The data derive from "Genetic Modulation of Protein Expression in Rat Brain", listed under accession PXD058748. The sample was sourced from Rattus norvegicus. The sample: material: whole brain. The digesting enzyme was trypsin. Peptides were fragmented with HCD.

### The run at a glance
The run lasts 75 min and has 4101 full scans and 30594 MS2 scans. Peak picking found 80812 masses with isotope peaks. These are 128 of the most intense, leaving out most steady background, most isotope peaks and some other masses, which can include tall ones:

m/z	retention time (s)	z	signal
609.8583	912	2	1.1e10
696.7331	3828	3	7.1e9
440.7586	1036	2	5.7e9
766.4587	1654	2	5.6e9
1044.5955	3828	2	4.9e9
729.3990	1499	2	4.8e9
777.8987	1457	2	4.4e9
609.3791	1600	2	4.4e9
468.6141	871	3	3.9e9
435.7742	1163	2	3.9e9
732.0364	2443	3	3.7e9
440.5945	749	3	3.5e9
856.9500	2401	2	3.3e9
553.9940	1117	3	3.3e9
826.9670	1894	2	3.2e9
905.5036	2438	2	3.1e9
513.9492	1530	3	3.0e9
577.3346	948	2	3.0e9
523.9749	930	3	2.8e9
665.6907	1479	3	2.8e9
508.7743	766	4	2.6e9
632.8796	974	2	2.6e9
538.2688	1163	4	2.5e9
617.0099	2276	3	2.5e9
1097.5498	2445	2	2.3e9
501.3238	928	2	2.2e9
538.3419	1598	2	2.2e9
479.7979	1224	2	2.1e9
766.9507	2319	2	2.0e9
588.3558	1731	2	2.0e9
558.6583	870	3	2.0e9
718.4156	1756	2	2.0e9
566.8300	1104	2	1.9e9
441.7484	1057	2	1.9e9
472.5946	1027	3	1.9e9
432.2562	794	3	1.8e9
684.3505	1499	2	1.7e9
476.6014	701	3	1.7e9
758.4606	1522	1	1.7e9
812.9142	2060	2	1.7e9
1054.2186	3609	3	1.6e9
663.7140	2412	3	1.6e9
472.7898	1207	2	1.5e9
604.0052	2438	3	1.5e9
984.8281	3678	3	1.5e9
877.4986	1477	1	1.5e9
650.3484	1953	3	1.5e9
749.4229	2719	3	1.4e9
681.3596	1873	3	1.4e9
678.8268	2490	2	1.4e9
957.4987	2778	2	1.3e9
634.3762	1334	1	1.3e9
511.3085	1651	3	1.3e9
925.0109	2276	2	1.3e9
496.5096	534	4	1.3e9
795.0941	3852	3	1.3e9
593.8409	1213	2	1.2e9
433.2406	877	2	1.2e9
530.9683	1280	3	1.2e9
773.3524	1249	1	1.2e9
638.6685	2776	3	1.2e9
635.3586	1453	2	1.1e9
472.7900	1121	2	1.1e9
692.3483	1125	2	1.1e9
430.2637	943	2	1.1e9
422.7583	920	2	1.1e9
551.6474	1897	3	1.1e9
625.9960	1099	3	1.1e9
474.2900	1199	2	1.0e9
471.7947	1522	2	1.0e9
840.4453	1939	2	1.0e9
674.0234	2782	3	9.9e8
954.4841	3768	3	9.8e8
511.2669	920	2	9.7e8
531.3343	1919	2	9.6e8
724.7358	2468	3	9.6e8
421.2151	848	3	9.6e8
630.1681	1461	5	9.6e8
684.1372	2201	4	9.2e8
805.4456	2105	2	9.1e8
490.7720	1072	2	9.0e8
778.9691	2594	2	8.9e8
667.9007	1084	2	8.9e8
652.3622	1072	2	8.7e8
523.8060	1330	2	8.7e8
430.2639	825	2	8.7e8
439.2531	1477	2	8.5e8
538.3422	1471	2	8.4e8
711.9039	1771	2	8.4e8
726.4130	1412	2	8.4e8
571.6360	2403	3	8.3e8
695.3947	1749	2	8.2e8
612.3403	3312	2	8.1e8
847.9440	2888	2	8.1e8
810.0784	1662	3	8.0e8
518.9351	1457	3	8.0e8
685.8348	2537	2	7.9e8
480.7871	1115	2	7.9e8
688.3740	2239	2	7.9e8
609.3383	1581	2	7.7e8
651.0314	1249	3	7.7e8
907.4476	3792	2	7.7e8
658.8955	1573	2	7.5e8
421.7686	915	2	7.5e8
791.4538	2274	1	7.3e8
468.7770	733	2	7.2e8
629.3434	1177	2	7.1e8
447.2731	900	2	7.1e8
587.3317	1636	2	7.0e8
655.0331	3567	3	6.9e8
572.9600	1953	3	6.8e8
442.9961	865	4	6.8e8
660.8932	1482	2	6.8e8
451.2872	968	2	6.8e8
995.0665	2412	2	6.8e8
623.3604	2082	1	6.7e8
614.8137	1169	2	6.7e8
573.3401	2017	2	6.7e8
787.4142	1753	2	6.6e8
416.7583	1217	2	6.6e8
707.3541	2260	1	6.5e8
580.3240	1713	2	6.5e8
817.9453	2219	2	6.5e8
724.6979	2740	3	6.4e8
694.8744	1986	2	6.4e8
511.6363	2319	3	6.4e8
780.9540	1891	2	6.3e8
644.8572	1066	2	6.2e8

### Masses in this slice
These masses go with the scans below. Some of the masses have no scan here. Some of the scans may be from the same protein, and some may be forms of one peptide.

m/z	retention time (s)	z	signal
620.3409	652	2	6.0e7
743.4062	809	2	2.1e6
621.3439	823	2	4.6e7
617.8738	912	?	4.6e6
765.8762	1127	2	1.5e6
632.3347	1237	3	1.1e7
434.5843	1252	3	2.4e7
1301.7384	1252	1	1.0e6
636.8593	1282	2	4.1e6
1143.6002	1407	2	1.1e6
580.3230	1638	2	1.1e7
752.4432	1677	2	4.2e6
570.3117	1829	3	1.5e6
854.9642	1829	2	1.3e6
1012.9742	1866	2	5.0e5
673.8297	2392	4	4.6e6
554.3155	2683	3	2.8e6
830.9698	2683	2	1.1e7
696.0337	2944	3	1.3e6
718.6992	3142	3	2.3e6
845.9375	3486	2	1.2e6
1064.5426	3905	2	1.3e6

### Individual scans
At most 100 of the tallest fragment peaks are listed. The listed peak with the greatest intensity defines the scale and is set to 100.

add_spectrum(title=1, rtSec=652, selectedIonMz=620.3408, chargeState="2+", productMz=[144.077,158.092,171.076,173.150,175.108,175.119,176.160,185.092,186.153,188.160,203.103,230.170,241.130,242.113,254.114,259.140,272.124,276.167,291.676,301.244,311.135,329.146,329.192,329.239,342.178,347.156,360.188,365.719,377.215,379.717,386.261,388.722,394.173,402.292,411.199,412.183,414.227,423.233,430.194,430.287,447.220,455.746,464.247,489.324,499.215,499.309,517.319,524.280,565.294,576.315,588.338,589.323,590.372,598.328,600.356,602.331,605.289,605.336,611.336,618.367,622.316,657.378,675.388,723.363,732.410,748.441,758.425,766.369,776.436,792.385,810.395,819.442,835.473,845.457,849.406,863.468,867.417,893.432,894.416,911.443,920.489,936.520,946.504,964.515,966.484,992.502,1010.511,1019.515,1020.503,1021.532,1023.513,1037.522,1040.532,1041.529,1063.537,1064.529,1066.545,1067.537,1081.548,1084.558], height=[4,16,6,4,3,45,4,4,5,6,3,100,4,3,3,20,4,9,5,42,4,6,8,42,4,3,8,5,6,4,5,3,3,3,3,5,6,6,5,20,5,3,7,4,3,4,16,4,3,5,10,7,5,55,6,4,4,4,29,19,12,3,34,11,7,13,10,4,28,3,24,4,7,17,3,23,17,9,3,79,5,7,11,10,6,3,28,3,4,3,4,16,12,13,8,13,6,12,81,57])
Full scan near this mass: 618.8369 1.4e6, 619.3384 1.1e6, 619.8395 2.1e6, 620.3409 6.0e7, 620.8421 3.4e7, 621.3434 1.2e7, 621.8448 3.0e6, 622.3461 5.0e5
Leading candidate: [+229.1629]-VTSTGTSTTR
Posterior probability: 99%
Fragment assignments: y(1)-NH3 at 158.09, internal-TT-CO at 175.11, y(1) at 175.12, internal-TT-H2O at 185.09, internal-TT at 203.10, intact tag at 230.17, y(2)-NH3 at 259.14, y(2) at 276.17, a(1) at 301.24, b(1) at 329.24, internal-TSTG at 347.16, y(3)-NH3 at 360.19, y(3) at 377.22, a(2) at 402.29, b(2) at 430.29, y(4)-NH3 at 447.22, y(4) at 464.25, a(3) at 489.32, b(3)-H2O at 499.31, b(3) at 517.32, y(5) at 565.29, a(4) at 590.37, b(4)-H2O at 600.36, y(6)-NH3 at 605.29, parent-H2O 2+ at 611.34, b(4) at 618.37, y(6) at 622.32, b(5)-H2O at 657.38, b(5) at 675.39, y(7) at 723.36, a(6) at 748.44, b(6)-H2O at 758.43, b(6) at 776.44, y(8)-H2O at 792.39, y(8) at 810.40, a(7) at 835.47, b(7)-H2O at 845.46, b(7) at 863.47, y(9)-H2O at 893.43, y(9)-NH3 at 894.42, y(9) at 911.44, a(8) at 936.52, b(8)-H2O at 946.50, b(8) at 964.52

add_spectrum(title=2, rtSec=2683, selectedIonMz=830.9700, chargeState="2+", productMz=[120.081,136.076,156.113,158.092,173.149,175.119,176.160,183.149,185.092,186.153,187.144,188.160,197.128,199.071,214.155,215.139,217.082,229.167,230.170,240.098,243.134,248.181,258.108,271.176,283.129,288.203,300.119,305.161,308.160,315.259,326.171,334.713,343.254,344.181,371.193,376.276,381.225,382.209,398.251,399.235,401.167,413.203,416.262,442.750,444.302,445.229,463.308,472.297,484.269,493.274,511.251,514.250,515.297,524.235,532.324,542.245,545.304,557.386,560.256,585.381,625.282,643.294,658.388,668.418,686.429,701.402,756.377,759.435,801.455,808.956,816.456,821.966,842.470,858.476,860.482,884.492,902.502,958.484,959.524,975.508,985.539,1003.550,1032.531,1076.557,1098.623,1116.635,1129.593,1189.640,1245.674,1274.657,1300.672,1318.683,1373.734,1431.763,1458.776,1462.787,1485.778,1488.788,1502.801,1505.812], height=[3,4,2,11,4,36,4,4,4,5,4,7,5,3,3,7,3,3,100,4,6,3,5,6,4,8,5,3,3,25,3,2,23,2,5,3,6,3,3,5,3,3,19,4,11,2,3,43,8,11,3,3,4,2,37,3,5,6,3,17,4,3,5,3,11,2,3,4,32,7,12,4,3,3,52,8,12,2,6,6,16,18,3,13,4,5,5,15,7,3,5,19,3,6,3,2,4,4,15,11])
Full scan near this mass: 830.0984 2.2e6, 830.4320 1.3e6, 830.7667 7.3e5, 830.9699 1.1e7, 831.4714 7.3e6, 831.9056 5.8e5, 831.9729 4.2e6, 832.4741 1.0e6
Leading candidate: [+229.1629]-IELTDTTLEQIR
Posterior probability: 99%
Fragment assignments: y(1)-NH3 at 158.09, y(1) at 175.12, internal-LT-CO at 187.14, internal-LT-H2O at 197.13, internal-TD-H2O at 199.07, internal-LT at 215.14, internal-TD at 217.08, intact tag at 230.17, internal-EQ-H2O at 240.10, internal-EL at 243.13, internal-EQ at 258.11, y(2)-NH3 at 271.18, y(2) at 288.20, a(1) at 315.26, internal-ELT-H2O at 326.17, b(1) at 343.25, internal-ELT at 344.18, internal-LEQ at 371.19, y(3)-H2O at 398.25, y(3)-NH3 at 399.24, y(3) at 416.26, a(2) at 444.30, internal-TTLE at 445.23, b(2) at 472.30, y(4) at 545.30, a(3) at 557.39, b(3) at 585.38, y(5) at 658.39, b(4)-H2O at 668.42, b(4) at 686.43, y(6) at 759.44, b(5) at 801.46, parent-H2O 2+ at 821.97, y(7)-H2O at 842.47, y(7) at 860.48, b(6)-H2O at 884.49, b(6) at 902.50, y(8)-NH3 at 958.48, y(8) at 975.51, b(7)-H2O at 985.54, b(7) at 1003.55, y(9) at 1076.56, b(8)-H2O at 1098.62, b(8) at 1116.64, y(10) at 1189.64, b(9) at 1245.67, y(11)-H2O at 1300.67, y(11) at 1318.68, b(10) at 1373.73

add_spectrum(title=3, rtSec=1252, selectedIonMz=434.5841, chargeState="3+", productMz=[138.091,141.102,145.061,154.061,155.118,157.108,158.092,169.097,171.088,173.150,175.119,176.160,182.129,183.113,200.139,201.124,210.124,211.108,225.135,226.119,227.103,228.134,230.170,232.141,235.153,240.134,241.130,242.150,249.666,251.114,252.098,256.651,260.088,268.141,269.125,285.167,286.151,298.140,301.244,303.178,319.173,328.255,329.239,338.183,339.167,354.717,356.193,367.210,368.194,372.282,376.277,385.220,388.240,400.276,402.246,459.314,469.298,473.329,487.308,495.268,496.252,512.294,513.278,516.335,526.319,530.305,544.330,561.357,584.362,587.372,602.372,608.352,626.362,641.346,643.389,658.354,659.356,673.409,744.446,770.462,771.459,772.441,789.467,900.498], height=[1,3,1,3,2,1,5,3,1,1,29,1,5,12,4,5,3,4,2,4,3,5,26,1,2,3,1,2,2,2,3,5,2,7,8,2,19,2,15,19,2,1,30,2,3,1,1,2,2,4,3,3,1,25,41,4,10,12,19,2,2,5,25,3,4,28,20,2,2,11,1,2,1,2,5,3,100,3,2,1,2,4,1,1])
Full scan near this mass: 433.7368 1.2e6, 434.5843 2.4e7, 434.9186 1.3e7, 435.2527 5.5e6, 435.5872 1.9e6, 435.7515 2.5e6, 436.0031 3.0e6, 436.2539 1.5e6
Leading candidate: [+229.1629]-VASGDLQVQR
Posterior probability: 99%
Fragment assignments: internal-SG at 145.06, y(1)-H2O at 157.11, y(1)-NH3 at 158.09, y(1) at 175.12, internal-QV-CO at 200.14, internal-QV at 228.13, intact tag at 230.17, internal-LQ at 242.15, internal-SGD at 260.09, y(2)-H2O at 285.17, y(2)-NH3 at 286.15, a(1) at 301.24, y(2) at 303.18, b(1) at 329.24, internal-QVQ at 356.19, a(2) at 372.28, y(3)-NH3 at 385.22, b(2) at 400.28, y(3) at 402.25, a(3) at 459.31, b(3)-H2O at 469.30, b(3) at 487.31, y(4)-H2O at 512.29, y(4)-NH3 at 513.28, a(4) at 516.34, b(4)-H2O at 526.32, y(4) at 530.31, b(4) at 544.33, y(5)-NH3 at 626.36, b(5)-H2O at 641.35, y(5) at 643.39, b(5) at 659.36, a(6) at 744.45, b(6) at 772.44, b(7) at 900.50

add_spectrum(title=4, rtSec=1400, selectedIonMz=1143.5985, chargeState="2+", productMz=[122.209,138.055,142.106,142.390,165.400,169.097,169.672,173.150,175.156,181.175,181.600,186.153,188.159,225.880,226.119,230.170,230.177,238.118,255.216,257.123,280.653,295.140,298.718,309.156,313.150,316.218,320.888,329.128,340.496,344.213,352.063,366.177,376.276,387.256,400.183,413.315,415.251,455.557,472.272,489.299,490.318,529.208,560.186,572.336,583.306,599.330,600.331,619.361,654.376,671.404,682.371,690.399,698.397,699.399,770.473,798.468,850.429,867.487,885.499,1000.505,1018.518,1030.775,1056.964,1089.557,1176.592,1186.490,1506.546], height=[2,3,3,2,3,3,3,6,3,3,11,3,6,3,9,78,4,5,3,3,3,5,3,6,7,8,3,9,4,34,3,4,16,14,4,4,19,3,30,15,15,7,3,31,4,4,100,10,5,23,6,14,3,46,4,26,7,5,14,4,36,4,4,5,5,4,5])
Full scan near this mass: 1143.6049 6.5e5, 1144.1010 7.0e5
Leading candidate: [+229.1629]-NAGQVVSPQSAPAC[+57.0215]AENK[+229.1629]
Posterior probability: 99%
Fragment assignments: internal-AP at 169.10, internal-PQ at 226.12, intact tag at 230.17, internal-AGQ at 257.12, internal-SPQ-H2O at 295.14, internal-SPQ at 313.15, a(1) at 316.22, internal-PAC[+57.0215] at 329.13, b(1) at 344.21, y(1) at 376.28, a(2) at 387.26, internal-SPQS at 400.18, b(2) at 415.25, b(3) at 472.27, y(2) at 490.32, internal-PAC[+57.0215]AE at 529.21, a(4) at 572.34, b(4)-NH3 at 583.31, b(4) at 600.33, y(3) at 619.36, a(5) at 671.40, b(5)-NH3 at 682.37, y(4) at 690.40, b(5) at 699.40, a(6) at 770.47, b(6) at 798.47, y(5) at 850.43, b(7)-H2O at 867.49, b(7) at 885.50, y(7)-H2O at 1000.51, y(7) at 1018.52, y(8) at 1089.56, y(9) at 1176.59

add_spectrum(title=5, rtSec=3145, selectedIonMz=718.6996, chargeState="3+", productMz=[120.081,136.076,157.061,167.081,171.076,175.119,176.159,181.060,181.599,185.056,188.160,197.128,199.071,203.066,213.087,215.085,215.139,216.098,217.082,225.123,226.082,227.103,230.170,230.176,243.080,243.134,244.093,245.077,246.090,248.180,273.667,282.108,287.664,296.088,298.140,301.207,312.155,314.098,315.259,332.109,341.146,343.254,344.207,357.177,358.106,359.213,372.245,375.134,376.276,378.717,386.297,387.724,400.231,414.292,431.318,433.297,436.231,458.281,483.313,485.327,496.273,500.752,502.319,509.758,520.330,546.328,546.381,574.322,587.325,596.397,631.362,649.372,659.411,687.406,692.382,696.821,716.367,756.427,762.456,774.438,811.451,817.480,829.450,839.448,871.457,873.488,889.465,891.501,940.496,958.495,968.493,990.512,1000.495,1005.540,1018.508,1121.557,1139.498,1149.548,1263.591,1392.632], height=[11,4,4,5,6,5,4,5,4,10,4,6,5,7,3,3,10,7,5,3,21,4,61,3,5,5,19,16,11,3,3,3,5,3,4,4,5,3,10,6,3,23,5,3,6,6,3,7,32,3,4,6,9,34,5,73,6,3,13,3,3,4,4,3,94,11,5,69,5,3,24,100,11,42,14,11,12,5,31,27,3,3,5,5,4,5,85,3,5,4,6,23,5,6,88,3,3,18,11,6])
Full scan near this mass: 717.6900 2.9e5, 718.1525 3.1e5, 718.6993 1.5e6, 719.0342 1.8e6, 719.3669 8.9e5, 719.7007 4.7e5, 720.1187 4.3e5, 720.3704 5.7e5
Leading candidate: [+229.1629]-LAC[+57.0215]LSDEMNEIESGK[+229.1629]
Posterior probability: 99%
Fragment assignments: internal-SD-H2O at 185.06, internal-ES-H2O at 199.07, internal-SD at 203.07, internal-EI-CO at 215.14, internal-NE-CO at 216.10, internal-ES at 217.08, internal-EI-H2O at 225.12, internal-NE-H2O at 226.08, intact tag at 230.17, internal-EI at 243.13, internal-NE at 244.09, internal-DE at 245.08, internal-MN at 246.09, internal-SDE-H2O at 314.10, a(1) at 315.26, internal-SDE at 332.11, b(1) at 343.25, internal-NEI at 357.18, internal-EMN at 375.13, y(1) at 376.28, a(2) at 386.30, b(2) at 414.29, y(2) at 433.30, y(3)-H2O at 502.32, y(3) at 520.33, a(3) at 546.33, b(3) at 574.32, y(4)-H2O at 631.36, y(4) at 649.37, a(4) at 659.41, b(4) at 687.41, b(5)-H2O at 756.43, y(5) at 762.46, b(5) at 774.44, b(6)-H2O at 871.46, y(6)-H2O at 873.49, b(6) at 889.47, y(6) at 891.50, a(7) at 990.51, b(7)-H2O at 1000.50, y(7) at 1005.54, b(7) at 1018.51, a(8) at 1121.56, b(8) at 1149.55, b(9) at 1263.59, b(10) at 1392.63

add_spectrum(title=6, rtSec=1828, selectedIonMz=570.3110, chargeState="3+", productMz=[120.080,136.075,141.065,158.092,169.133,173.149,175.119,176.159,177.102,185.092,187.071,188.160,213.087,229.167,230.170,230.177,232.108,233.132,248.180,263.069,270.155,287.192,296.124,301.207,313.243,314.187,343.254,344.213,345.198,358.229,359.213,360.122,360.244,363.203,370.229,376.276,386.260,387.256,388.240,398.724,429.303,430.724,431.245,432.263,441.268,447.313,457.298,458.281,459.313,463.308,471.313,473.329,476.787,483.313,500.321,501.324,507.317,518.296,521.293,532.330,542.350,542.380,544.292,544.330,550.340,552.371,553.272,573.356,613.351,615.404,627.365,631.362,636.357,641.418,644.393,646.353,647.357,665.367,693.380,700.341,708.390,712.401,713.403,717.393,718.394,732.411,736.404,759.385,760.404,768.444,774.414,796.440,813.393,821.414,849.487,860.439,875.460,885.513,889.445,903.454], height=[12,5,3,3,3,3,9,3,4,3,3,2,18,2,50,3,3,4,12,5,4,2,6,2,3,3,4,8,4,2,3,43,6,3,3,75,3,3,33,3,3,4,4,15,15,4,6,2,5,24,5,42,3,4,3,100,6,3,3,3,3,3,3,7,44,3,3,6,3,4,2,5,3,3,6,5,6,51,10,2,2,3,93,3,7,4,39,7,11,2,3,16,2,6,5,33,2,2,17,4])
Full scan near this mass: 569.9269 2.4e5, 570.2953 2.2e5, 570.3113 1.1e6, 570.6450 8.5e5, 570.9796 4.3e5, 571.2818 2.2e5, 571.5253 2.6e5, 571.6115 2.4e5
Leading candidate: [+229.1629]-GTIPDM[+15.9949]IADSSK[+229.1629]
Posterior probability: 99%
Fragment assignments: internal-PD-CO at 185.09, internal-AD at 187.07, internal-PD at 213.09, intact tag at 230.17, internal-DM[+15.9949] at 263.07, b(1) at 287.19, internal-PDM[+15.9949] at 360.12, a(2) at 360.24, b(2)-H2O at 370.23, y(1) at 376.28, b(2) at 388.24, y(2) at 463.31, a(3) at 473.33, b(3)-H2O at 483.31, b(3) at 501.32, y(3)-H2O at 532.33, y(3) at 550.34, y(4)-H2O at 647.36, y(4) at 665.37, b(5) at 713.40, y(5)-H2O at 718.39, y(5) at 736.40, b(6)-CH4SO at 796.44, y(6) at 849.49, b(6) at 860.44

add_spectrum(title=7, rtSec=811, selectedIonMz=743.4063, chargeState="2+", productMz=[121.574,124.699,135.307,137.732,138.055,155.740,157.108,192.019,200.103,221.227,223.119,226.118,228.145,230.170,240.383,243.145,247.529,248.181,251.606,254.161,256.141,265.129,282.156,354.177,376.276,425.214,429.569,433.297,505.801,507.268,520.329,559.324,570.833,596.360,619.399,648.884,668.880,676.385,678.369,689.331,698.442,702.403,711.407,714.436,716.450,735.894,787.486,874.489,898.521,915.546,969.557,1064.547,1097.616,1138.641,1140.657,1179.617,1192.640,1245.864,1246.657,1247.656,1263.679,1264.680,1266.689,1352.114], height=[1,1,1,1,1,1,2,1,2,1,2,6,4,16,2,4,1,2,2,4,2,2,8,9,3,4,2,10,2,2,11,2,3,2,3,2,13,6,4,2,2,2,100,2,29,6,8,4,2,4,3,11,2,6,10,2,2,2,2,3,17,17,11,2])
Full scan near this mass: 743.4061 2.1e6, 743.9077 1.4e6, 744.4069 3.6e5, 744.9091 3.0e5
Leading candidate: [+42.0106]-M[+15.9949]RPQQAPVSGK[+229.1629]
Posterior probability: 99%
Fragment assignments: intact tag at 230.17, b(2)-CH4SO at 282.16, internal-PQQ at 354.18, y(1) at 376.28, internal-PQQA at 425.21, y(2) at 433.30, b(4)-CH4SO at 507.27, y(3) at 520.33, y(9) 2+ at 570.83, y(4) at 619.40, y(10) 2+ at 648.88, y(5)-H2O at 698.44, parent-CH4SO 2+ at 711.41, y(5) at 716.45, y(6) at 787.49, y(7)-NH3 at 898.52, y(7) at 915.55, y(9) at 1140.66

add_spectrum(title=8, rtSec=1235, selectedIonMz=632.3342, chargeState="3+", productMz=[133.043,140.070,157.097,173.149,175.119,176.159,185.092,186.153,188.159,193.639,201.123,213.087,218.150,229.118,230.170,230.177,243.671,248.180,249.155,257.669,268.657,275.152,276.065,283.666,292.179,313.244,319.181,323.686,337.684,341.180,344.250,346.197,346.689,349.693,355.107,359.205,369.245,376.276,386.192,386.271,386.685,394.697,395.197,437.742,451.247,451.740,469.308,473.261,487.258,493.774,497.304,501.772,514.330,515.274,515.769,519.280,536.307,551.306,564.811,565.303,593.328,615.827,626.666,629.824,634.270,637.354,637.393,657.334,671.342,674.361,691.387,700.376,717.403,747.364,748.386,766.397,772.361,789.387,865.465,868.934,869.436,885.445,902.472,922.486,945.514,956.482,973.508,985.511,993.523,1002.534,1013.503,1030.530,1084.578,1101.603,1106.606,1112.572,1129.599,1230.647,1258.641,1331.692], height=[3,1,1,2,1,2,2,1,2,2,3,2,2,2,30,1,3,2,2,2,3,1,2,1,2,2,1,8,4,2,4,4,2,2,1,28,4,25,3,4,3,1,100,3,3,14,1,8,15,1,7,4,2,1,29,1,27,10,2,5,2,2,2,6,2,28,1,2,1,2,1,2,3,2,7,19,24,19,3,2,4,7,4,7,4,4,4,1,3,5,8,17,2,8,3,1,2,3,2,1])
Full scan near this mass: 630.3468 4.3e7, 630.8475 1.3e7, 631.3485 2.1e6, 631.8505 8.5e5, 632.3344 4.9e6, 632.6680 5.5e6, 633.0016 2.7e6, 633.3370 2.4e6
Leading candidate: [+229.1629]-RQC[+57.0215]DLAGVETC[+57.0215]K[+229.1629]
Posterior probability: 99%
Fragment assignments: Imm-C(cam) at 133.04, internal-GV at 157.10, b(1) 2+ at 193.64, internal-DL-CO at 201.12, internal-DL at 229.12, intact tag at 230.17, b(2)-NH3 2+ at 249.16, b(2) 2+ at 257.67, y(2) 2+ at 268.66, internal-C[+57.0215]D at 276.07, y(3) 2+ at 319.18, b(3) 2+ at 337.68, y(1) at 376.28, b(4)-H2O 2+ at 386.19, b(1) at 386.27, b(4)-NH3 2+ at 386.69, b(4) 2+ at 395.20, b(5) 2+ at 451.74, b(6) 2+ at 487.26, b(2)-NH3 at 497.30, b(2) at 514.33, b(7) 2+ at 515.77, y(2)-NH3 at 519.28, y(2) at 536.31, b(8) 2+ at 565.30, b(9) 2+ at 629.82, y(3) at 637.35, b(3)-NH3 at 657.33, b(10)-H2O 2+ at 671.34, b(3) at 674.36, y(4)-H2O at 748.39, y(4) at 766.40, b(4)-NH3 at 772.36, b(4) at 789.39, y(5) at 865.47, b(5)-NH3 at 885.45, b(5) at 902.47, y(6) at 922.49, a(6) at 945.51, b(6)-NH3 at 956.48, b(6) at 973.51, y(7) at 993.52, a(7) at 1002.53, b(7)-NH3 at 1013.50, b(7) at 1030.53, a(8) at 1101.60, y(8) at 1106.61, b(8)-NH3 at 1112.57, b(8) at 1129.60, a(9) at 1230.65, b(9) at 1258.64

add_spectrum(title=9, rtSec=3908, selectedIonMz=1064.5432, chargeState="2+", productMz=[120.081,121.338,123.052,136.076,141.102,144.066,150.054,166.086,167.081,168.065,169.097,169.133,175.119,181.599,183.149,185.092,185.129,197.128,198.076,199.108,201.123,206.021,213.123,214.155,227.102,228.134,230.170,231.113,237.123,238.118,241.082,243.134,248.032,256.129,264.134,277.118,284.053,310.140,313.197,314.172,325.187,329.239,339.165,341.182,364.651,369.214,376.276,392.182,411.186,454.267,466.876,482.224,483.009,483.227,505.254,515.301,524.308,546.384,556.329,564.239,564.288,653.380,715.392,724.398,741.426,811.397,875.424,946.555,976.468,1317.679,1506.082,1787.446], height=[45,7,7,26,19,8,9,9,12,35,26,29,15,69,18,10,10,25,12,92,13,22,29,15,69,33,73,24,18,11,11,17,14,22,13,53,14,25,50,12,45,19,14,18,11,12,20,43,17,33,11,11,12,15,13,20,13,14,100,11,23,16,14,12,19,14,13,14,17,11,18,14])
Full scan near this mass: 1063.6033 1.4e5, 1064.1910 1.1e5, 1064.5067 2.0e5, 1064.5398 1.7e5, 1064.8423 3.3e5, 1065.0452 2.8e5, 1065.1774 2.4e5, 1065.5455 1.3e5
Leading candidate: [+42.0106]-AVQLLEEDLVTC[+57.0215]PIC[+57.0215]LGR
Posterior probability: 90%
Fragment assignments: y(1) at 175.12, a(2) at 185.13, b(2) at 213.12, b(3) at 341.18, b(4) at 454.27, y(4) at 505.25, y(6) at 715.39, y(7) at 875.42, y(8) at 976.47

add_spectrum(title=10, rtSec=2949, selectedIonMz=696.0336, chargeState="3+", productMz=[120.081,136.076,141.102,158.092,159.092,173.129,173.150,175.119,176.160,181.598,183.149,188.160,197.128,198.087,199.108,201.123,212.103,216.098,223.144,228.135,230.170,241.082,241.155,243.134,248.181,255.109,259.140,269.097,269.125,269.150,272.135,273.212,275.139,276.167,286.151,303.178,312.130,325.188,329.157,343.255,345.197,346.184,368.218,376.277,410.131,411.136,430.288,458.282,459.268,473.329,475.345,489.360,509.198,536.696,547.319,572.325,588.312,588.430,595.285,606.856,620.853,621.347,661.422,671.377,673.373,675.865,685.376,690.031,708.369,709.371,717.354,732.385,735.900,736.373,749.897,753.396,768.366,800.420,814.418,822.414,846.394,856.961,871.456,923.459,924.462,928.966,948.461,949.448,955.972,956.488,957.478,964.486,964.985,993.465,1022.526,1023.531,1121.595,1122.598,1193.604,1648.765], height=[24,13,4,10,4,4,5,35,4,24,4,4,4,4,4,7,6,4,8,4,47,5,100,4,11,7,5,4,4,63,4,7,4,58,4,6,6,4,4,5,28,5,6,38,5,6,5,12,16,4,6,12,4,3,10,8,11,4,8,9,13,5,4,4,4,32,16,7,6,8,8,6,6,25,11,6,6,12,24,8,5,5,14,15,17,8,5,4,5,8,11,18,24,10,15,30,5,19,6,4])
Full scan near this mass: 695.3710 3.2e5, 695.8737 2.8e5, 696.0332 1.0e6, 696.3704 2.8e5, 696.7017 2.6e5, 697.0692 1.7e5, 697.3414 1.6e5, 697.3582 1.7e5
Leading candidate: [+229.1629]-DLYDK[+229.1629]FEEELGNR
Posterior probability: 99%
Fragment assignments: Imm-F at 120.08, Imm-Y at 136.08, y(1)-NH3 at 158.09, y(1) at 175.12, intact tag at 230.17, y(2)-NH3 at 272.14, y(3)-NH3 at 329.16, b(1) at 345.20, y(3) at 346.18, a(2) at 430.29, b(2) at 458.28, y(4) at 459.27, b(5) 2+ at 547.32, y(5) at 588.31, b(6) 2+ at 620.85, b(3) at 621.35, y(9) 2+ at 675.87, b(7) 2+ at 685.38, parent-H2O 3+ at 690.03, y(6) at 717.35, b(4) at 736.37, b(8) 2+ at 749.90, b(9) 2+ at 814.42, y(7) at 846.39, y(12) 2+ at 871.46, b(12) 2+ at 956.49, y(8) at 993.47

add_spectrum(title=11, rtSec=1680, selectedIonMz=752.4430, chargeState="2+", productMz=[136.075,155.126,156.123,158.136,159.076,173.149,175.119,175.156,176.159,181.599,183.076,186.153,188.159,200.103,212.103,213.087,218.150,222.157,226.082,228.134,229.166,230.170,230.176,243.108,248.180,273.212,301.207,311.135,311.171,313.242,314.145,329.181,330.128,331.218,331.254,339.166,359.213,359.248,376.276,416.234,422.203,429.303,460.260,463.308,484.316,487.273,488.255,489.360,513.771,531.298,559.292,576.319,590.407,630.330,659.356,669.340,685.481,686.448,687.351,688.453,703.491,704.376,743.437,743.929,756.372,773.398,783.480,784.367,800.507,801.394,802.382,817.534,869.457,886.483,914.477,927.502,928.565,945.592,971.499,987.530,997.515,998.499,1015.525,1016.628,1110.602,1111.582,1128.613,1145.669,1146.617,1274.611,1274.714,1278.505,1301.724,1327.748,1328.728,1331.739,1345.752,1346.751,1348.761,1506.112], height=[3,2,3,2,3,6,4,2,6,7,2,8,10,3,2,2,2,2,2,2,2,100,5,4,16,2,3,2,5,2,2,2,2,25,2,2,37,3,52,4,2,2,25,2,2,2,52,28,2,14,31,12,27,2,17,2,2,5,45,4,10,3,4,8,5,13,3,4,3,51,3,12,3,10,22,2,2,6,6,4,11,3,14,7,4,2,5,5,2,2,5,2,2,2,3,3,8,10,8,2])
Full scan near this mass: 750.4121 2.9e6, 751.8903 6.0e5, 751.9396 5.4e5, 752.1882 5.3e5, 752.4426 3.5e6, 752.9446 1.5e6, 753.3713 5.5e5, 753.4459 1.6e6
Leading candidate: [+229.1629]-EEAQNLTLK[+229.1629]
Posterior probability: 99%
Fragment assignments: internal-AQ at 200.10, internal-NL at 228.13, intact tag at 230.17, internal-QN at 243.11, internal-NLT-H2O at 311.17, internal-AQN at 314.15, internal-NLT at 329.18, a(1) at 331.22, b(1) at 359.21, y(1)-NH3 at 359.25, y(1) at 376.28, a(2) at 460.26, b(2) at 488.26, y(2) at 489.36, a(3) at 531.30, b(3) at 559.29, y(3) at 590.41, a(4) at 659.36, b(4)-H2O at 669.34, y(4)-H2O at 685.48, b(4) at 687.35, y(4) at 703.49, parent-H2O 2+ at 743.44, parent-NH3 2+ at 743.93, a(5) at 773.40, b(5)-NH3 at 784.37, y(5)-NH3 at 800.51, b(5) at 801.39, y(5) at 817.53, a(6) at 886.48, b(6) at 914.48, y(6)-NH3 at 928.57, y(6) at 945.59, a(7) at 987.53, b(7)-H2O at 997.52, b(7)-NH3 at 998.50, b(7) at 1015.53, y(7) at 1016.63, b(8)-H2O at 1110.60, b(8)-NH3 at 1111.58, b(8) at 1128.61, y(8) at 1145.67

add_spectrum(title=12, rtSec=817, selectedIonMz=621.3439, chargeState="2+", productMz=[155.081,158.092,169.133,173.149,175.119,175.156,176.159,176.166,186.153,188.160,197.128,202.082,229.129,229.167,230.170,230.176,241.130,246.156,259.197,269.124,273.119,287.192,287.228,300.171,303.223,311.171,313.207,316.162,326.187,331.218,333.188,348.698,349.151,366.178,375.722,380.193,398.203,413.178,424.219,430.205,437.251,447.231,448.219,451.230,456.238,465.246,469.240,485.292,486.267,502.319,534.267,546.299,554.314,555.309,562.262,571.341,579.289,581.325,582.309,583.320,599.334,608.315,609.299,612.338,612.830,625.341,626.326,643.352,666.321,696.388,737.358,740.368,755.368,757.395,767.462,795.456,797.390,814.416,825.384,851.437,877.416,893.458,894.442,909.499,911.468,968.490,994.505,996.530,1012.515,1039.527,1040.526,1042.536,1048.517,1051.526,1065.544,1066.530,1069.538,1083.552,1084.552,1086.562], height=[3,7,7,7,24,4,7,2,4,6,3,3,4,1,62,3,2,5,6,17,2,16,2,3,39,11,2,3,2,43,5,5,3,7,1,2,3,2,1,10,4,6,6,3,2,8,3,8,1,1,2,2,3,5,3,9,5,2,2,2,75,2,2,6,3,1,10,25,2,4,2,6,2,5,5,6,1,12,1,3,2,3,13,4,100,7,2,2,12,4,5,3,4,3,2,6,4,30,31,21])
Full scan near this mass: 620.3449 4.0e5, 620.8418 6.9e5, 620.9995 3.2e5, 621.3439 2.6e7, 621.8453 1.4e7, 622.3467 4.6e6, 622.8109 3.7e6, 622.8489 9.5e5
Leading candidate: [+229.1629]-TPGNPVNSAR
Posterior probability: 99%
Fragment assignments: internal-PG at 155.08, y(1)-NH3 at 158.09, internal-PV-CO at 169.13, y(1) at 175.12, internal-PV at 197.13, internal-NS at 202.08, y(2)-NH3 at 229.13, intact tag at 230.17, y(2) at 246.16, internal-PGN at 269.12, internal-NSA at 273.12, a(1) at 303.22, internal-NPV at 311.17, y(3)-NH3 at 316.16, b(1) at 331.22, y(3) at 333.19, internal-PGNP at 366.18, internal-PVNS at 398.20, y(4)-NH3 at 430.21, y(4) at 447.23, y(9) 2+ at 456.24, internal-PGNPV at 465.25, internal-PVNSA at 469.24, b(3) at 485.29, y(5) at 546.30, a(4) at 571.34, internal-PGNPVN at 579.29, b(4)-H2O at 581.33, b(4)-NH3 at 582.31, b(4) at 599.33, parent-H2O 2+ at 612.34, parent-NH3 2+ at 612.83, y(6)-H2O at 625.34, y(6)-NH3 at 626.33, y(6) at 643.35, b(5) at 696.39, y(7)-NH3 at 740.37, y(7) at 757.40, a(6) at 767.46, b(6) at 795.46, y(8)-NH3 at 797.39, y(8) at 814.42, y(9)-H2O at 893.46, y(9)-NH3 at 894.44, b(7) at 909.50, y(9) at 911.47, b(8) at 996.53

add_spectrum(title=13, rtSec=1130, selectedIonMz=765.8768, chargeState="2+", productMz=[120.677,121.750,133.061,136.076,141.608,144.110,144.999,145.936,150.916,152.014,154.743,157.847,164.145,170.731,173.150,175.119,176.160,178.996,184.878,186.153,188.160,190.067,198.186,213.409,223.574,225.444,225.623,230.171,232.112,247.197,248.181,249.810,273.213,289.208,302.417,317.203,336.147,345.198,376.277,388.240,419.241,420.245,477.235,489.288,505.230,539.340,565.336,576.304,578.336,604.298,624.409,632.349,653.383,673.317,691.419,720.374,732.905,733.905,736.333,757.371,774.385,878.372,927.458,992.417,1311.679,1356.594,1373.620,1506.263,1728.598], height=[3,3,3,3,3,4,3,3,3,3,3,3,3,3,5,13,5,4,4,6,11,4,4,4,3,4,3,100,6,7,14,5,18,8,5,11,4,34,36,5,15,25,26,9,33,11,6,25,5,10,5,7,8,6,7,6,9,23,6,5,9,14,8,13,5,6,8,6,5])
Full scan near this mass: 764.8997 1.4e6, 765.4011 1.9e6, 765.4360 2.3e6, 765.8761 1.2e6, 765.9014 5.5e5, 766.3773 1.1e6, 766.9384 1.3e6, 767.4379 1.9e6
Leading candidate: [+229.1629]-DC[+57.0215]VC[+57.0215]NNYK[+229.1629]
Posterior probability: 99%
Fragment assignments: Imm-Y at 136.08, intact tag at 230.17, a(1) at 317.20, b(1) at 345.20, y(1) at 376.28, a(2) at 477.24, b(2) at 505.23, y(2) at 539.34, a(3) at 576.30, b(3) at 604.30, y(3) at 653.38, parent-NH3 2+ at 757.37, b(5) at 878.37, y(5) at 927.46, b(6) at 992.42

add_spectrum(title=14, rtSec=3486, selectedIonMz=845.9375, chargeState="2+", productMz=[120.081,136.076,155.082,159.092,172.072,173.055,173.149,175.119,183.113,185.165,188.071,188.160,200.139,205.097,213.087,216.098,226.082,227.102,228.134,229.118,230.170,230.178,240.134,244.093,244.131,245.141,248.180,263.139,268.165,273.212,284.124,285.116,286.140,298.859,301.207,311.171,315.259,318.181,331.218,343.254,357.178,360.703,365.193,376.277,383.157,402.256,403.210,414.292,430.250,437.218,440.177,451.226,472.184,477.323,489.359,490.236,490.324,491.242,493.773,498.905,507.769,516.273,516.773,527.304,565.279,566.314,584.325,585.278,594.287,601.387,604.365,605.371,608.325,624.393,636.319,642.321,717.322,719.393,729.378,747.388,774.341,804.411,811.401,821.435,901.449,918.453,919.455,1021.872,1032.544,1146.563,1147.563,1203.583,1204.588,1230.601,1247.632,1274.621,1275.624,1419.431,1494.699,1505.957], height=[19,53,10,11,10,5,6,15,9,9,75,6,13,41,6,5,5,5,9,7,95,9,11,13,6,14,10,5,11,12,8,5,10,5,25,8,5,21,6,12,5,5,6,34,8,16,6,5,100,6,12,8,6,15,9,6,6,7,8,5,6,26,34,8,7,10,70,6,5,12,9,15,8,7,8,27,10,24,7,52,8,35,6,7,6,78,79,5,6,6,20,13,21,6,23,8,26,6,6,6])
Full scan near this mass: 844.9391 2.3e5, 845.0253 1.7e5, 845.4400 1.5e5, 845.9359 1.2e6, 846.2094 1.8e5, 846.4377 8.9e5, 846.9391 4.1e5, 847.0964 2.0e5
Leading candidate: [+229.1629]-AEPGYGNLDGAVLW
Posterior probability: 99%
Fragment assignments: Imm-Y at 136.08, Imm-W at 159.09, y(1) at 205.10, internal-GAV at 228.13, intact tag at 230.17, internal-DGA at 244.09, a(1) at 273.21, internal-EPG at 284.12, internal-LDG at 286.14, b(1) at 301.21, y(2) at 318.18, internal-LDGA at 357.18, a(2) at 402.26, b(2) at 430.25, b(3) at 527.30, b(4)-H2O at 566.31, b(4) at 584.33, y(6)-H2O at 642.32, a(5) at 719.39, b(5)-H2O at 729.38, b(5) at 747.39, b(6) at 804.41, b(7) at 918.45, b(7) M+1 at 919.46, b(9) at 1146.56, b(10) at 1203.58, b(11) at 1274.62

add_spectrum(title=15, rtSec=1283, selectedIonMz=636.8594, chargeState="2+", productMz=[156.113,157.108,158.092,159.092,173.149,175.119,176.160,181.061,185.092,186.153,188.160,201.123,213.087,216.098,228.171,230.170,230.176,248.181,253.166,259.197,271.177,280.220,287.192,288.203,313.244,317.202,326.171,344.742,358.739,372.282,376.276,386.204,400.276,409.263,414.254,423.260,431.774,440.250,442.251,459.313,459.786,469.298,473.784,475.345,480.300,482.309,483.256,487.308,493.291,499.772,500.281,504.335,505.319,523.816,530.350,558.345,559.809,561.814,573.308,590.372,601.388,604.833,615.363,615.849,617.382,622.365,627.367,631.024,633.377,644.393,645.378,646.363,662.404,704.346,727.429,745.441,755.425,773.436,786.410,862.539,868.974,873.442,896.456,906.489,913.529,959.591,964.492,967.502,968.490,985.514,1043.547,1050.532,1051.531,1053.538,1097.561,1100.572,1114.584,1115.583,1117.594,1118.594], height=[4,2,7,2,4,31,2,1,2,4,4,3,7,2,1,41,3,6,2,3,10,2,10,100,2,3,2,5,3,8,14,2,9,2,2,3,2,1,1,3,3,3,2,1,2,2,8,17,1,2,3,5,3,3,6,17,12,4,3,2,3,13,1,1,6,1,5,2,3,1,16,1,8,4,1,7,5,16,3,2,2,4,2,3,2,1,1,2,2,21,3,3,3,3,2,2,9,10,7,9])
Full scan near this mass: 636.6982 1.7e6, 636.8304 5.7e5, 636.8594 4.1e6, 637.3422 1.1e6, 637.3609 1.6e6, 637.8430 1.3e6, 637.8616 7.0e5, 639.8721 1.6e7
Leading candidate: [+229.1629]-GLSASQPDIR
Posterior probability: 99%
Fragment assignments: y(1)-H2O at 157.11, y(1)-NH3 at 158.09, y(1) at 175.12, internal-PD-CO at 185.09, internal-LS at 201.12, internal-PD at 213.09, internal-SQ at 216.10, intact tag at 230.17, a(1) at 259.20, y(2)-NH3 at 271.18, b(1) at 287.19, y(2) at 288.20, internal-PDI at 326.17, a(2) at 372.28, y(3)-NH3 at 386.20, b(2) at 400.28, a(3) at 459.31, b(3)-H2O at 469.30, y(4)-NH3 at 483.26, b(3) at 487.31, y(4) at 500.28, a(4) at 530.35, b(4) at 558.35, a(5) at 617.38, b(5)-H2O at 627.37, b(5) at 645.38, a(6) at 745.44, b(6)-H2O at 755.43, b(6) at 773.44, y(7) at 786.41, y(8) at 873.44, b(8)-H2O at 967.50, b(8)-NH3 at 968.49, b(8) at 985.51

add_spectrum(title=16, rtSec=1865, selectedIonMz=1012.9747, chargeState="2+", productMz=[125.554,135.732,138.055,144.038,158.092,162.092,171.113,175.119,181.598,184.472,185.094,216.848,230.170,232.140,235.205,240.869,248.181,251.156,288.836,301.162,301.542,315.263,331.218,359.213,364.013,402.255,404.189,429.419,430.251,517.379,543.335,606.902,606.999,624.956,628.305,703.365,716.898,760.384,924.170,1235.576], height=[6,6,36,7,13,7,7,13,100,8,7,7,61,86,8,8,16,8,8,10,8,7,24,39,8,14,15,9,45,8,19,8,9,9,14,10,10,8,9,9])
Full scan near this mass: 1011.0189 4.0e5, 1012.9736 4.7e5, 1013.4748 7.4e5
Leading candidate: [+229.1629]-EALC[+57.0215]GC[+57.0215]SINVPTM[+15.9949]DGR
Posterior probability: 90%
Fragment assignments: y(1)-NH3 at 158.09, y(1) at 175.12, intact tag at 230.17, y(2) at 232.14, a(1) at 331.22, b(1) at 359.21, a(2) at 402.26, b(2) at 430.25, b(3) at 543.34, y(6)-CH4SO at 628.31, b(4) at 703.37, b(5) at 760.38

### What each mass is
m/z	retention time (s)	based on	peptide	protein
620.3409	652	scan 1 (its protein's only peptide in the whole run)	[+229.1629]-VTSTGTSTTR	Fga (rests on one peptide)
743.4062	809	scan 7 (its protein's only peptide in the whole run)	[+42.0106]-M[+15.9949]RPQQAPVSGK[+229.1629]	Golga7 (rests on one peptide)
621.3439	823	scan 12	[+229.1629]-TPGNPVNSAR	Clasp2
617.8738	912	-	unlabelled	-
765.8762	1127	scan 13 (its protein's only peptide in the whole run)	[+229.1629]-DC[+57.0215]VC[+57.0215]NNYK[+229.1629]	Epcam (rests on one peptide)
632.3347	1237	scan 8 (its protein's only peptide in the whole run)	[+229.1629]-RQC[+57.0215]DLAGVETC[+57.0215]K[+229.1629]	Lcmt1 (rests on one peptide)
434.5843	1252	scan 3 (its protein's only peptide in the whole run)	[+229.1629]-VASGDLQVQR	Igsf8 (rests on one peptide)
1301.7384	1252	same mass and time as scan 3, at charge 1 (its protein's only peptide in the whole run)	[+229.1629]-VASGDLQVQR	Igsf8 (rests on one peptide)
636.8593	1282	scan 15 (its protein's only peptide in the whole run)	[+229.1629]-GLSASQPDIR	Zfyve16 (rests on one peptide)
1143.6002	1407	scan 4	[+229.1629]-NAGQVVSPQSAPAC[+57.0215]AENK[+229.1629]	a variant or close relative of Slc4a10
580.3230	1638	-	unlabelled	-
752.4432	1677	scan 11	[+229.1629]-EEAQNLTLK[+229.1629]	Clasp2
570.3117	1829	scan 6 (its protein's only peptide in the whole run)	[+229.1629]-GTIPDM[+15.9949]IADSSK[+229.1629]	Nae1 (rests on one peptide)
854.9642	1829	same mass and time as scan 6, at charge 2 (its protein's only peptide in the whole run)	[+229.1629]-GTIPDM[+15.9949]IADSSK[+229.1629]	Nae1 (rests on one peptide)
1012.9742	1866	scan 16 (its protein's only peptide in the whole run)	[+229.1629]-EALC[+57.0215]GC[+57.0215]SINVPTM[+15.9949]DGR	Dnajb4 (rests on one peptide)
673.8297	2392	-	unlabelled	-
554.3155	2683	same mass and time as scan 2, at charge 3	[+229.1629]-IELTDTTLEQIR	Tmem132a
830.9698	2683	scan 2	[+229.1629]-IELTDTTLEQIR	Tmem132a
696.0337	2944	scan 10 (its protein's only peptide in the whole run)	[+229.1629]-DLYDK[+229.1629]FEEELGNR	Drosha (rests on one peptide)
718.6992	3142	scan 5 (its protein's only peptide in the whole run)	[+229.1629]-LAC[+57.0215]LSDEMNEIESGK[+229.1629]	Dis3 (rests on one peptide)
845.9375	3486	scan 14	[+229.1629]-AEPGYGNLDGAVLW	Osbpl7
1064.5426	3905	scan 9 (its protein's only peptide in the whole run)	[+42.0106]-AVQLLEEDLVTC[+57.0215]PIC[+57.0215]LGR	Trim65 (rests on one peptide)

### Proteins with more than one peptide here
- Scans 11 and 12: 2 peptides of Cytoplasmic linker associated protein 2 (Clasp2, A0A8L2UIH1). These scans cover residues 19-27 and 177-186 of its 1424 residues.